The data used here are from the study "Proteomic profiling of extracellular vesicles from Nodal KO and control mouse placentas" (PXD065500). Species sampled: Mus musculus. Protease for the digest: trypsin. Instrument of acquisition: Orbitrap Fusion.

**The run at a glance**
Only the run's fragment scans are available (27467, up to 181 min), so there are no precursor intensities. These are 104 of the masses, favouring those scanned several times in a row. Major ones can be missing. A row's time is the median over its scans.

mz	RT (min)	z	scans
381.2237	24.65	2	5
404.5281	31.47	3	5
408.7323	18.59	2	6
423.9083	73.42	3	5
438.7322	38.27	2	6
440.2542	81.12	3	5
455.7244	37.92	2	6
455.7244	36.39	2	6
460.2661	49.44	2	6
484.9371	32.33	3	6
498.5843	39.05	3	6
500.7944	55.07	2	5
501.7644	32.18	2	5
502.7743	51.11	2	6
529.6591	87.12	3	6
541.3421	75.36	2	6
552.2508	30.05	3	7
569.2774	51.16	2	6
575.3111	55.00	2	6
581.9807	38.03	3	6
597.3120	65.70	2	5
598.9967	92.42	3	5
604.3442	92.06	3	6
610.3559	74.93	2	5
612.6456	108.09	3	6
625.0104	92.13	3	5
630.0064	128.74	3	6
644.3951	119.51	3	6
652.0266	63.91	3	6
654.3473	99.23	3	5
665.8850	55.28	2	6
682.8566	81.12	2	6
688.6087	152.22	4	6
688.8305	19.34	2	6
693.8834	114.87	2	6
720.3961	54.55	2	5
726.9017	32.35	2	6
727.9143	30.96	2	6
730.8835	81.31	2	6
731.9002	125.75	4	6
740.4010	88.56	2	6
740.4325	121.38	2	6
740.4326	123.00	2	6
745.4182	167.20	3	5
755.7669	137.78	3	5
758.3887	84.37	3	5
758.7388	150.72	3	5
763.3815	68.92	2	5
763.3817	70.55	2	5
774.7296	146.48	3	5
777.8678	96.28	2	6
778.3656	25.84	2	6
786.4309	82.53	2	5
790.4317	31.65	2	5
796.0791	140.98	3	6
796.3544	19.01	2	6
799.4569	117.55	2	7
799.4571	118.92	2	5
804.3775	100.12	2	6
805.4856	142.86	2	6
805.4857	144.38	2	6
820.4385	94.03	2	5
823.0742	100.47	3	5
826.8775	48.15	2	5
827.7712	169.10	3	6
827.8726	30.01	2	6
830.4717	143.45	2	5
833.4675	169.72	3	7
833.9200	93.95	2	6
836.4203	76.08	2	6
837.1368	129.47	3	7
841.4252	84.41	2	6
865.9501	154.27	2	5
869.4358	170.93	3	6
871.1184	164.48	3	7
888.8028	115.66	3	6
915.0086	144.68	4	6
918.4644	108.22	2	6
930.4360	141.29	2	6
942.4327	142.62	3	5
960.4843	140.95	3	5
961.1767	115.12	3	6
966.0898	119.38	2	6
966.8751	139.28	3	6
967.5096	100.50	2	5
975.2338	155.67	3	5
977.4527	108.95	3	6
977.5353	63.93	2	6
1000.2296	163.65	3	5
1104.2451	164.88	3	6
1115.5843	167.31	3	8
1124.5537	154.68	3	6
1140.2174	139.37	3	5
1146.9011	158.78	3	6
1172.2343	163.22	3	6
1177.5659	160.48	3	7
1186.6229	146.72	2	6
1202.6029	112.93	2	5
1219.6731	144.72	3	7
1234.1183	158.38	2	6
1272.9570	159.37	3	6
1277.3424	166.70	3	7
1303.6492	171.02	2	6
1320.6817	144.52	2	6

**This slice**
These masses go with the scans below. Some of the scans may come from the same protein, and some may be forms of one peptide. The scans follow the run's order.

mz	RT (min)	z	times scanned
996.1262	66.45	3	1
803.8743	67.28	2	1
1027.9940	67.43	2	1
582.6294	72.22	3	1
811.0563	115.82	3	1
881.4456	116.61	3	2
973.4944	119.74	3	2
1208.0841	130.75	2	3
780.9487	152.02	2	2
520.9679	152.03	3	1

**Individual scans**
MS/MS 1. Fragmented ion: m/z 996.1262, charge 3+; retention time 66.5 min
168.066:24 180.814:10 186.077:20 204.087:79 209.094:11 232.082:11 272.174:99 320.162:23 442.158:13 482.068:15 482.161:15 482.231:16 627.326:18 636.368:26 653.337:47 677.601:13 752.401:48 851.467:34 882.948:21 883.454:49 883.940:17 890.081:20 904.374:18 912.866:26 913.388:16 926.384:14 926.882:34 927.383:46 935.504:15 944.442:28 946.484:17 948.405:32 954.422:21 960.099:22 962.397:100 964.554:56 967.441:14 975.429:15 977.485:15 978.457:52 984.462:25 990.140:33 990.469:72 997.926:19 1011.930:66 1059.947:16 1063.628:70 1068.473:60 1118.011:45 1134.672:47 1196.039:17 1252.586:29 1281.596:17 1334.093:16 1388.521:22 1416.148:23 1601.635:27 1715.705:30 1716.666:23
Identified fragments: 653.337 [y6+], 752.401 [y7+ +V], 851.467 [y8+ +V], 964.554 [y9+ +L], 1063.628 [y10+ +V], 1134.672 [y11+ +A], 636.368 [y12++ +H], 935.504 [y17++], 1252.586 [y22++], 1334.093 [y23++ +Y], 320.162 [b3+ +GVY], 1388.521 [b11+], 1601.635 [b13+ +NV], 1715.705 [b14+ +N], 926.882 [b15++ +H], 962.397 [b16++ +A], 1011.930 [b17++ +V], 1068.473 [b18++ +L], 1118.011 [b19++ +V], 1196.039 [b21++ +VG], 1059.947 [b18-NH3++], 990.140 [precursor-H2O+++], 990.469 [precursor-NH3+++], 927.383 [b15++ M+1]
Best candidate: GVYYDENC[+58.0055]DRDNVNHAVLVVGYGTQK
Estimated confidence: probable
Other possibilities: none found
Protein: Cathepsin K (Ctsk, P55097)

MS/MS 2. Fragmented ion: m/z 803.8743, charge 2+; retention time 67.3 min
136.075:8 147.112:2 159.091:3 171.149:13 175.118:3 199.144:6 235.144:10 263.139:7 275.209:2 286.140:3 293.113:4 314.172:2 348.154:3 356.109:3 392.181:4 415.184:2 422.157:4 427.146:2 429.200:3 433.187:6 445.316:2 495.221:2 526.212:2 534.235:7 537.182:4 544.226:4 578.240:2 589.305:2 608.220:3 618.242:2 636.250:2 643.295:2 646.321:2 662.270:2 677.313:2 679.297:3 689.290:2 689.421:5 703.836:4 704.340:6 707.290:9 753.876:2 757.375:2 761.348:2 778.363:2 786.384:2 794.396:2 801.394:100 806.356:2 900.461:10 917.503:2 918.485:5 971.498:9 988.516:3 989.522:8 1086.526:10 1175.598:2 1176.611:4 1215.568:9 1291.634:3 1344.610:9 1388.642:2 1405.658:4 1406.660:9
Identified fragments: 175.118 [y1+ +R], 433.187 [y3+ +PC[+58.0055]], 534.235 [y4+ +T], 704.340 [y6+ +GL], 801.394 [y7+ +P], 900.461 [y8+ +V], 971.498 [y9+ +A], 1086.526 [y10+ +D], 1215.568 [y11+ +E], 1344.610 [y12+ +E], 263.139 [b2+ +VY], 392.181 [b3+ +E], 636.250 [b5+ +ED], 707.290 [b6+ +A], 806.356 [b7+ +V], 618.242 [b5-H2O+], 235.144 [a2+], 679.297 [a6+], 778.363 [a7+], 286.140 [int DAV], 293.113 [int YE], 415.184 [int EDAV], 422.157 [int YEE], 537.182 [int YEED], 136.075 [imm(Y)]
Best candidate: VYEEDAVPGLTPC[+58.0055]R
Estimated confidence: probable
Other possibilities: none found
Protein: Cytochrome b-c1 complex subunit 1, mitochondrial (Uqcrc1, Q9CZ13)

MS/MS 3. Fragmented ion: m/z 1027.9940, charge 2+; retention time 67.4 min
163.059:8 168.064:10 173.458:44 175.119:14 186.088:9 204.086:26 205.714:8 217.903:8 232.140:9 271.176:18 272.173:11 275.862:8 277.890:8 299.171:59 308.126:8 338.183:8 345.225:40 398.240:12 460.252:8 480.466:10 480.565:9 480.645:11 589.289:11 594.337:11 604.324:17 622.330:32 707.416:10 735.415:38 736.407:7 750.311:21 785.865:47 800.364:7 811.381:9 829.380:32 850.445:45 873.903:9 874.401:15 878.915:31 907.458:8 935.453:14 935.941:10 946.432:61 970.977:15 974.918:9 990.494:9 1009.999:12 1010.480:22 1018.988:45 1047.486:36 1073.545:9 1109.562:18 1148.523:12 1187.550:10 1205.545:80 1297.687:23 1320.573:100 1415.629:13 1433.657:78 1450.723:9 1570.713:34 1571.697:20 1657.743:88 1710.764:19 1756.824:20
Identified fragments: 175.119 [y1+ +R], 232.140 [y2+ +G], 345.225 [y3+ +I], 460.252 [y4+ +D], 589.289 [y5+ +E], 750.311 [y6+ +C[+58.0055]], 946.432 [y8+ +PV], 1047.486 [y9+ +T], 1148.523 [y10+ +T], 1205.545 [y11+ +G], 1320.573 [y12+ +D], 1433.657 [y13+ +L], 1570.713 [y14+ +H], 785.865 [y14++], 1657.743 [y15+ +S], 829.380 [y15++], 1756.824 [y16+ +V], 878.915 [y16++], 935.453 [y17++ +L], 970.977 [y18++ +A], 186.088 [b2+ +NA], 299.171 [b3+ +L], 398.240 [b4+ +V], 622.330 [b6+ +SH], 735.415 [b7+ +L], 850.445 [b8+ +D], 907.458 [b9+ +G], 1109.562 [b11+ +TT], 1710.764 [b16+], 1187.550 [y11-H2O+], 1415.629 [y13-H2O+], 604.324 [b6-H2O+], 990.494 [b10-H2O+], 271.176 [a3+], 594.337 [a6+], 707.416 [a7+], 1018.988 [precursor-H2O++], 338.183 [int SHL], 736.407 [b7+ M+1], 935.941 [y17++ M+1], 1571.697 [y14+ M+1]
Best candidate: NALVSHLDGTTPVC[+58.0055]EDIGR
Estimated confidence: probable
Other possibilities: none found
Protein: Cytochrome b-c1 complex subunit 1, mitochondrial (Uqcrc1, Q9CZ13)

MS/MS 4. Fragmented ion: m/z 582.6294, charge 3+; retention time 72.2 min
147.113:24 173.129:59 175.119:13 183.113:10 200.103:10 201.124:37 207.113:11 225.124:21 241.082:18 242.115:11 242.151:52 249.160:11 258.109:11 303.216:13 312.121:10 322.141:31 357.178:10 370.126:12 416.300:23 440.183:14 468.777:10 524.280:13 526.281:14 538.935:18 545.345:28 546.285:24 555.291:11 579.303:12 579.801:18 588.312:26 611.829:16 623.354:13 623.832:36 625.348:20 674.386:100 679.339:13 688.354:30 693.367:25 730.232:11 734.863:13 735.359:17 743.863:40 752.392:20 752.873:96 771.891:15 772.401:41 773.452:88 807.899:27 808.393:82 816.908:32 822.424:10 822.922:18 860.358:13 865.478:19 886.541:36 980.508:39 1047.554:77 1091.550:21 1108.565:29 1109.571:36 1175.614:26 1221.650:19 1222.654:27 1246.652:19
Identified fragments: 147.113 [y1+ +K], 303.216 [y2+ +R], 416.300 [y3+ +L], 545.345 [y4+ +E], 674.386 [y5+ +E], 773.452 [y6+ +V], 886.541 [y7+ +L], 1047.554 [y8+ +C[+58.0055]], 524.280 [y8++], 1175.614 [y9+ +Q], 588.312 [y9++], 1246.652 [y10+ +A], 623.832 [y10++], 688.354 [y11++ +E], 752.873 [y12++ +E], 816.908 [y13++ +Q], 242.151 [b2+ +IQ], 860.358 [b7+], 579.303 [y9-H2O++], 579.801 [y9-NH3++], 679.339 [y11-H2O++], 743.863 [y12-H2O++], 807.899 [y13-H2O++], 808.393 [y13-NH3++], 225.124 [b2-NH3+], 200.103 [int AQ], 258.109 [int QE]
Best candidate: IQEEAQC[+58.0055]LVEELRK
Estimated confidence: probable
Other possibilities: none found
Protein: Cytochrome P450 2B10 (Cyp2b10, P12791)

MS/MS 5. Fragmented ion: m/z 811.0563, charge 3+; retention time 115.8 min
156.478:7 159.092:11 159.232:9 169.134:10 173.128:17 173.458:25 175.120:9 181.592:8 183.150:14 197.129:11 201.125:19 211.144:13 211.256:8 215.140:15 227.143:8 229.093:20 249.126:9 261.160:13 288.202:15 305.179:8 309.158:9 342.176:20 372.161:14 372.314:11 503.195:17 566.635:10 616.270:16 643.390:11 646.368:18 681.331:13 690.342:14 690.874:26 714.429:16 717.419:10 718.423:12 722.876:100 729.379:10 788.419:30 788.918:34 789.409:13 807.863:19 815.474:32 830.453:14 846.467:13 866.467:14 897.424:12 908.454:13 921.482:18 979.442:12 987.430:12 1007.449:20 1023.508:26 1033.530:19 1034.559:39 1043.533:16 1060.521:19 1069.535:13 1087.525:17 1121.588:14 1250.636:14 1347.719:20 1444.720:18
Identified fragments: 305.179 [y3+ +GTK], 1023.508 [y9+], 1250.636 [y11+ +NI], 1444.720 [y13+ +PP], 722.876 [y13++], 908.454 [y16++ +PIC[+58.0055]], 229.093 [b2+ +NN], 342.176 [b3+ +L], 503.195 [b4+ +C[+58.0055]], 616.270 [b5+ +L], 987.430 [b8+ +PIC[+58.0055]], 201.125 [y4-NH3++], 789.409 [y7-H2O+], 830.453 [y8-CH4SO+], 690.874 [y13-CH4SO++], 309.158 [int PPN], 372.161 [int C[+58.0055]LP]
Best candidate: NNLC[+58.0055]LPIC[+58.0055]PPNIESM[+15.9949]EILGTK
Estimated confidence: probable
Other possibilities: none found
Protein: Lymphocyte antigen 6A-2/6E-1 (Ly6a, P05533)

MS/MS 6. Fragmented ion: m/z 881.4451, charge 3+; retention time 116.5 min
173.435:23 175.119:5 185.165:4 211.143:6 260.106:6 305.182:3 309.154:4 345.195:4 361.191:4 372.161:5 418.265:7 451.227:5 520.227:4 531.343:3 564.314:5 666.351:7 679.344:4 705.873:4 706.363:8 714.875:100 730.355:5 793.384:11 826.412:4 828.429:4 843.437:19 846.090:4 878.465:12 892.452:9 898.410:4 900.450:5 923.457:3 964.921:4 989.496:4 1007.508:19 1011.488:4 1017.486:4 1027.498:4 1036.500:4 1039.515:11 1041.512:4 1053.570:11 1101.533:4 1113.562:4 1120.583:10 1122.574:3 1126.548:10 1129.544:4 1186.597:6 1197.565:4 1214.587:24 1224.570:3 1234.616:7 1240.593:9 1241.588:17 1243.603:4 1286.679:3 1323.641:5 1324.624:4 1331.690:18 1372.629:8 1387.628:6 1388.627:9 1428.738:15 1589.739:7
Identified fragments: 305.182 [y3+ +GTK], 418.265 [y4+ +L], 531.343 [y5+ +I], 878.465 [y8+ +SME], 1007.508 [y9+ +E], 1120.583 [y10+ +I], 1234.616 [y11+ +N], 1331.690 [y12+ +P], 666.351 [y12++], 1428.738 [y13+ +P], 714.875 [y13++], 1589.739 [y14+ +C[+58.0055]], 900.450 [y16++ +PI], 730.355 [b6+], 843.437 [b7+ +L], 1053.570 [b9+ +PI], 1214.587 [b10+ +C[+58.0055]], 989.496 [y9-H2O+], 705.873 [y13-H2O++], 706.363 [y13-NH3++], 211.143 [b2-NH3+], 826.412 [b7-NH3+], 923.457 [b8-NH3+], 1197.565 [b10-NH3+], 1186.597 [a10+], 309.154 [int PPN], 372.161 [int C[+58.0055]LP]
Best candidate: VKNNLC[+58.0055]LPIC[+58.0055]PPNIESMEILGTK
Estimated confidence: probable
Other possibilities: none found
Protein: Lymphocyte antigen 6A-2/6E-1 (Ly6a, P05533)

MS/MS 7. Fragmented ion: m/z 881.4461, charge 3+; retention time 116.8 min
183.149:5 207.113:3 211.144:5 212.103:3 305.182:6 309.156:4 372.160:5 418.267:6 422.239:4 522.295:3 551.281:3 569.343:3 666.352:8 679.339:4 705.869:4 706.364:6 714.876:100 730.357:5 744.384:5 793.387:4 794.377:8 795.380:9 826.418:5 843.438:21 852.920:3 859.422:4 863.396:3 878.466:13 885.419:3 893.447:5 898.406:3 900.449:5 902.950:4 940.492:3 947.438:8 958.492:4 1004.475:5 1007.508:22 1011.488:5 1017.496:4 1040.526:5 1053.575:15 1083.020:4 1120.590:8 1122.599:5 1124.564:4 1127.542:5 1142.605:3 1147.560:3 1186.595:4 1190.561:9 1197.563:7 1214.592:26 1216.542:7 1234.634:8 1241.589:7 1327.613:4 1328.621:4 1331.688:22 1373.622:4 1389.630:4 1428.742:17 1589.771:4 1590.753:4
The same precursor as scan 6 and at about the same time. Shared peaks include scan 6's y10+, y11+, y12+, y12++, y13+, y13++, y14+ and y16++.
Identified fragments: 305.182 [y3+ +GTK], 418.267 [y4+ +L], 878.466 [y8+], 1007.508 [y9+ +E], 1120.590 [y10+ +I], 1234.634 [y11+ +N], 1331.688 [y12+ +P], 666.352 [y12++], 1428.742 [y13+ +P], 714.876 [y13++], 1589.771 [y14+ +C[+58.0055]], 795.380 [y14++], 900.449 [y16++ +PI], 569.343 [b5+], 730.357 [b6+ +C[+58.0055]], 843.438 [b7+ +L], 940.492 [b8+ +P], 1053.575 [b9+ +I], 1214.592 [b10+ +C[+58.0055]], 705.869 [y13-H2O++], 706.364 [y13-NH3++], 211.144 [b2-NH3+], 826.418 [b7-NH3+], 1197.563 [b10-NH3+], 1186.595 [a10+], 212.103 [int PN], 309.156 [int PPN], 372.160 [int C[+58.0055]LP], 422.239 [int PPNI], 551.281 [int PPNIE], 1590.753 [y14+ M+1]
Best candidate: VKNNLC[+58.0055]LPIC[+58.0055]PPNIESMEILGTK
Estimated confidence: probable
Other possibilities: none found
Protein: Lymphocyte antigen 6A-2/6E-1 (Ly6a, P05533)

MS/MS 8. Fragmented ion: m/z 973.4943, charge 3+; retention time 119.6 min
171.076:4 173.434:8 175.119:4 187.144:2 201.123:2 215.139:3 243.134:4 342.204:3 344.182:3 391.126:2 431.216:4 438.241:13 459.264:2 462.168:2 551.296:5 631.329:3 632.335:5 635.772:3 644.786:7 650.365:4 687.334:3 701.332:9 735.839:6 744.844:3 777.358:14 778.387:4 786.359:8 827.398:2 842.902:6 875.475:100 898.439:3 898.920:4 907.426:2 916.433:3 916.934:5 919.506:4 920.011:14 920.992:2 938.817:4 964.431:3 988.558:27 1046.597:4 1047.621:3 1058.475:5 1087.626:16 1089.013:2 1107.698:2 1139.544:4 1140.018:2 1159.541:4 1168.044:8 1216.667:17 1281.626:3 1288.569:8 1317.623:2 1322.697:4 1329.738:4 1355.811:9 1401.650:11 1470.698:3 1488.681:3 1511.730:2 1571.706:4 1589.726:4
Identified fragments: 175.119 [y1+ +R], 551.296 [y4+ +YNV], 650.365 [y5+ +V], 875.475 [y7+ +PQ], 438.241 [y7++], 988.558 [y8+ +L], 1087.626 [y9+ +V], 1216.667 [y10+ +E], 391.126 [b3+ +TC[+58.0055]Q], 462.168 [b4+ +A], 1058.475 [b10+], 1288.569 [b12+ +TE], 644.786 [b12++], 1401.650 [b13+ +L], 701.332 [b13++], 1488.681 [b14+ +S], 744.844 [b14++], 1589.726 [b15+ +T], 916.433 [b17++ +LE], 735.839 [b14-H2O++], 1571.706 [b15-H2O+], 786.359 [b15-H2O++], 842.902 [b16-H2O++], 907.426 [b17-H2O++], 187.144 [int TL-CO], 201.123 [int LS], 215.139 [int TL], 243.134 [int EL], 342.204 [int LEV], 344.182 [int TEL], 431.216 [int TELS], 916.934 [b17++ M+1]
Best candidate: TC[+58.0055]QALAAHGFTELSTLEVLPQVYNVR
Estimated confidence: probable
Other possibilities: none found
Protein: tRNA (adenine(58)-N(1))-methyltransferase catalytic subunit TRMT61A (Trmt61a, Q80XC2)

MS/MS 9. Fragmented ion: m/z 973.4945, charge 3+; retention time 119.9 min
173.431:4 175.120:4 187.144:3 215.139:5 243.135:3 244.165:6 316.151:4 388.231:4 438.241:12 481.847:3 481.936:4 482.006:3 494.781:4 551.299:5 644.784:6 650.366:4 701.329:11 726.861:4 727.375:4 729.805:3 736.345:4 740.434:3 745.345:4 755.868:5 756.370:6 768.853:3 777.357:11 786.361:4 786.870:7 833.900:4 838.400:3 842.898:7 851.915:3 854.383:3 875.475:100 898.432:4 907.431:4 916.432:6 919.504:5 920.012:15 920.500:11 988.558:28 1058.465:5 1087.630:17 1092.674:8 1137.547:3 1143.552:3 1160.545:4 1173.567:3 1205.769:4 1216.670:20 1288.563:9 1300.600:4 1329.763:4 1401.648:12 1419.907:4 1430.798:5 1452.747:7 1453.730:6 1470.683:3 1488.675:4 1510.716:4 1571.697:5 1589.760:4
Same precursor as scan 8 and at about the same time. Shared peaks include that scan's y1+, y4+, y5+, y7+, y7++, y8+, y9+ and y10+.
Identified fragments: 175.120 [y1+ +R], 388.231 [y3+ +NV], 551.299 [y4+ +Y], 650.366 [y5+ +V], 875.475 [y7+ +PQ], 438.241 [y7++], 988.558 [y8+ +L], 494.781 [y8++], 1087.630 [y9+ +V], 1216.670 [y10+ +E], 1329.763 [y11+ +L], 1430.798 [y12+ +T], 854.383 [b8+], 1058.465 [b10+ +GF], 1288.563 [b12+ +TE], 644.784 [b12++], 1401.648 [b13+ +L], 701.329 [b13++], 1488.675 [b14+ +S], 851.915 [b16++ +TL], 916.432 [b17++ +E], 1470.683 [b14-H2O+], 786.361 [b15-H2O++], 842.898 [b16-H2O++], 907.431 [b17-H2O++], 187.144 [int TL-CO], 215.139 [int TL], 243.135 [int EL], 786.870 [b15-H2O++ M+1]
Best candidate: TC[+58.0055]QALAAHGFTELSTLEVLPQVYNVR
Estimated confidence: probable
Other possibilities: none found
Protein: tRNA (adenine(58)-N(1))-methyltransferase catalytic subunit TRMT61A (Trmt61a, Q80XC2)

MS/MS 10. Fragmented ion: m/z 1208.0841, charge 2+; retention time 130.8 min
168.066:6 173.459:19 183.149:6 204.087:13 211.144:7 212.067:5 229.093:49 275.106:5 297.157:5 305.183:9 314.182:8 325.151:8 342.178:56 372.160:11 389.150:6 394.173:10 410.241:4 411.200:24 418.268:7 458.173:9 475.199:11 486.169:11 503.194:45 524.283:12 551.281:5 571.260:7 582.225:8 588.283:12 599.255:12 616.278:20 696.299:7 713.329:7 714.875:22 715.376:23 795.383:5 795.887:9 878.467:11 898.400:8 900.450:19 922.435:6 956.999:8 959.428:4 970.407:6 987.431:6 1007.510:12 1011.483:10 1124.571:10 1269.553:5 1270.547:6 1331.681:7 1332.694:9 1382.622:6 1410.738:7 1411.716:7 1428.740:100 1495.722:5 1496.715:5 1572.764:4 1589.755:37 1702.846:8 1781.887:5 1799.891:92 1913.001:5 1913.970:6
Relative to scan 5, the neutral mass is about 15.99 Da lighter. Recurring here: that scan's b2+, b3+, b4+, b5+, b8+ and y3+. Shifted by that mass, divided by the ion's charge: that scan's y9+ to 1007.510, y13+ to 1428.740, y13++ to 714.875, y16++ to 900.450.
Identified fragments: 305.183 [y3+ +GTK], 418.268 [y4+ +L], 878.467 [y8+], 1007.510 [y9+ +E], 1331.681 [y12+ +PNI], 1428.740 [y13+ +P], 714.875 [y13++], 1589.755 [y14+ +C[+58.0055]], 795.383 [y14++], 1702.846 [y15+ +I], 1799.891 [y16+ +P], 900.450 [y16++], 956.999 [y17++ +L], 229.093 [b2+ +NN], 342.178 [b3+ +L], 503.194 [b4+ +C[+58.0055]], 616.278 [b5+ +L], 713.329 [b6+ +P], 987.431 [b8+ +IC[+58.0055]], 1410.738 [y13-H2O+], 1411.716 [y13-NH3+], 1781.887 [y16-H2O+], 212.067 [b2-NH3+], 325.151 [b3-NH3+], 486.169 [b4-NH3+], 599.255 [b5-NH3+], 696.299 [b6-NH3+], 970.407 [b8-NH3+], 314.182 [a3+], 475.199 [a4+], 588.283 [a5+], 959.428 [a8+], 183.149 [int LP-CO], 211.144 [int LP], 275.106 [int LC[+58.0055]], 372.160 [int C[+58.0055]LP], 389.150 [int NLC[+58.0055]], 551.281 [int PPNIE], 715.376 [y13++ M+1], 795.887 [y14++ M+1], 1332.694 [y12+ M+1]
Best candidate: NNLC[+58.0055]LPIC[+58.0055]PPNIESMEILGTK
Estimated confidence: probable
Other possibilities: none found
Protein: Lymphocyte antigen 6A-2/6E-1 (Ly6a, P05533)

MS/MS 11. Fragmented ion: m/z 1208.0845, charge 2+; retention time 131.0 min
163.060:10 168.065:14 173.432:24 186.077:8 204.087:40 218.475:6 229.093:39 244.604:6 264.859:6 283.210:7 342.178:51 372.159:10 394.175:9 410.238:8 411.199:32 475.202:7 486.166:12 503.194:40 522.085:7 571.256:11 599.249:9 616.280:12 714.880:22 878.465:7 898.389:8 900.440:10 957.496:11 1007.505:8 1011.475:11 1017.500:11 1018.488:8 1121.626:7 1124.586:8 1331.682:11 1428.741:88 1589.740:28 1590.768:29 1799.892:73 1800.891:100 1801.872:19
Same precursor as scan 10 and at about the same time. Shared peaks include that scan's y8+, y9+, y12+, y13+, y13++, y14+, y16+ and y16++.
Identified fragments: 878.465 [y8+], 1007.505 [y9+ +E], 1331.682 [y12+ +PNI], 1428.741 [y13+ +P], 714.880 [y13++], 1589.740 [y14+ +C[+58.0055]], 1799.892 [y16+ +PI], 900.440 [y16++], 229.093 [b2+ +NN], 342.178 [b3+ +L], 503.194 [b4+ +C[+58.0055]], 616.280 [b5+ +L], 486.166 [b4-NH3+], 599.249 [b5-NH3+], 475.202 [a4+], 372.159 [int C[+58.0055]LP], 1590.768 [y14+ M+1], 1800.891 [y16+ M+1], 1801.872 [y16+ M+2]
Best candidate: NNLC[+58.0055]LPIC[+58.0055]PPNIESMEILGTK
Estimated confidence: probable
Other possibilities: none found
Protein: Lymphocyte antigen 6A-2/6E-1 (Ly6a, P05533)

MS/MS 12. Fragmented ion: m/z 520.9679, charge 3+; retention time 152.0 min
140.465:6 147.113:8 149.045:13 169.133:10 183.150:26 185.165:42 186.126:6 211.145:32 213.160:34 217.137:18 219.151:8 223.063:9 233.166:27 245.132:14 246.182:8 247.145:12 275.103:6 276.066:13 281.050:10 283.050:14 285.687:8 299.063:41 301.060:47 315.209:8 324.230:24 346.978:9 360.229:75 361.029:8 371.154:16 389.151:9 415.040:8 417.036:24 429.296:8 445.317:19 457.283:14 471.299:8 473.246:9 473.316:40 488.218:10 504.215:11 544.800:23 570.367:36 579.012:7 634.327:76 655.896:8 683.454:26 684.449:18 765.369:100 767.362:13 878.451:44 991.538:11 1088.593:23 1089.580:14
Identified fragments: 147.113 [y1+ +K], 246.182 [y2+ +V], 634.327 [y5+ +LC[+58.0055]N], 765.369 [y6+ +M], 878.451 [y7+ +L], 991.538 [y8+ +L], 1088.593 [y9+ +P], 544.800 [y9++], 213.160 [b2+ +IV], 360.229 [b3+ +F], 473.316 [b4+ +I], 570.367 [b5+ +P], 683.454 [b6+ +L], 504.215 [y4-NH3+], 185.165 [a2+], 445.317 [a4+], 183.150 [int IP-CO], 211.145 [int IP], 217.137 [int LM-CO], 219.151 [int VF-CO], 245.132 [int LM], 247.145 [int VF], 275.103 [int LC[+58.0055]], 276.066 [int C[+58.0055]N], 324.230 [int IPL], 389.151 [int LC[+58.0055]N], 457.283 [int VFIP], 471.299 [int FIPL], 488.218 [int LC[+58.0055]NV], 684.449 [b6+ M+1], 1089.580 [y9+ M+1]
Best candidate: IVFIPLLMLC[+58.0055]NVK
Estimated confidence: probable
Other possibilities: none found
Protein: Equilibrative nucleoside transporter 1 (Slc29a1, Q9JIM1)

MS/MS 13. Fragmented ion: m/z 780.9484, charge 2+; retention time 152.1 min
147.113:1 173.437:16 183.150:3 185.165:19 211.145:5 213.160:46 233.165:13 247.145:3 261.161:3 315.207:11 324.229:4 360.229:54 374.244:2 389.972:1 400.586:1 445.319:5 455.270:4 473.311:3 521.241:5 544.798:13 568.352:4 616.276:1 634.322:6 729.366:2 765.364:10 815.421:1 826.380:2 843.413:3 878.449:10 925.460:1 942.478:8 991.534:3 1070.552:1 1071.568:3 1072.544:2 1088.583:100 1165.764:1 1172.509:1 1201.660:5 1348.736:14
Same neutral mass as scan 12, at another charge and at about the same time. Shared peaks include that scan's b4+, y1+, y5+, y6+, y7+, y8+, y9+ and y9++.
Identified fragments: 147.113 [y1+ +K], 521.241 [y4+ +C[+58.0055]NV], 634.322 [y5+ +L], 765.364 [y6+ +M], 878.449 [y7+ +L], 991.534 [y8+ +L], 1088.583 [y9+ +P], 544.798 [y9++], 1348.736 [y11+ +FI], 213.160 [b2+ +IV], 360.229 [b3+ +F], 473.311 [b4+ +I], 1201.660 [b10+], 1071.568 [y9-NH3+], 185.165 [a2+], 445.319 [a4+], 183.150 [int IP-CO], 211.145 [int IP], 233.165 [int FI-CO], 247.145 [int VF], 261.161 [int FI], 324.229 [int IPL], 455.270 [int PLLM], 568.352 [int PLLML], 729.366 [int PLLMLC[+58.0055]]
Best candidate: IVFIPLLMLC[+58.0055]NVK
Estimated confidence: probable
Other possibilities: none found
Protein: Equilibrative nucleoside transporter 1 (Slc29a1, Q9JIM1)

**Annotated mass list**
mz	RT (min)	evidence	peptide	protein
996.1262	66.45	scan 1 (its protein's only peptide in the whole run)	GVYYDENC[+58.0055]DRDNVNHAVLVVGYGTQK	Ctsk (rests on one peptide)
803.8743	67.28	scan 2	VYEEDAVPGLTPC[+58.0055]R	Uqcrc1
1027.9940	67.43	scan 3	NALVSHLDGTTPVC[+58.0055]EDIGR	Uqcrc1
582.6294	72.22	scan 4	IQEEAQC[+58.0055]LVEELRK	Cyp2b10
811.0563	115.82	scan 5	NNLC[+58.0055]LPIC[+58.0055]PPNIESM[+15.9949]EILGTK	Ly6a
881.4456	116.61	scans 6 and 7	VKNNLC[+58.0055]LPIC[+58.0055]PPNIESMEILGTK	Ly6a
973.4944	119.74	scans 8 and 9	TC[+58.0055]QALAAHGFTELSTLEVLPQVYNVR	Trmt61a
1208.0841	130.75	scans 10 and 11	NNLC[+58.0055]LPIC[+58.0055]PPNIESMEILGTK	Ly6a
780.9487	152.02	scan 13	IVFIPLLMLC[+58.0055]NVK	Slc29a1
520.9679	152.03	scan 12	IVFIPLLMLC[+58.0055]NVK	Slc29a1

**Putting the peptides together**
- Scans 2 and 3: 2 peptides of Cytochrome b-c1 complex subunit 1, mitochondrial (Uqcrc1, Q9CZ13). These scans cover residues 256-269 and 397-415 of its 480 residues.
- Scans 5, 6, 7, 10 and 11: 2 peptides of Lymphocyte antigen 6A-2/6E-1 (Ly6a, P05533). These scans cover residues 69-91 of its 134 residues.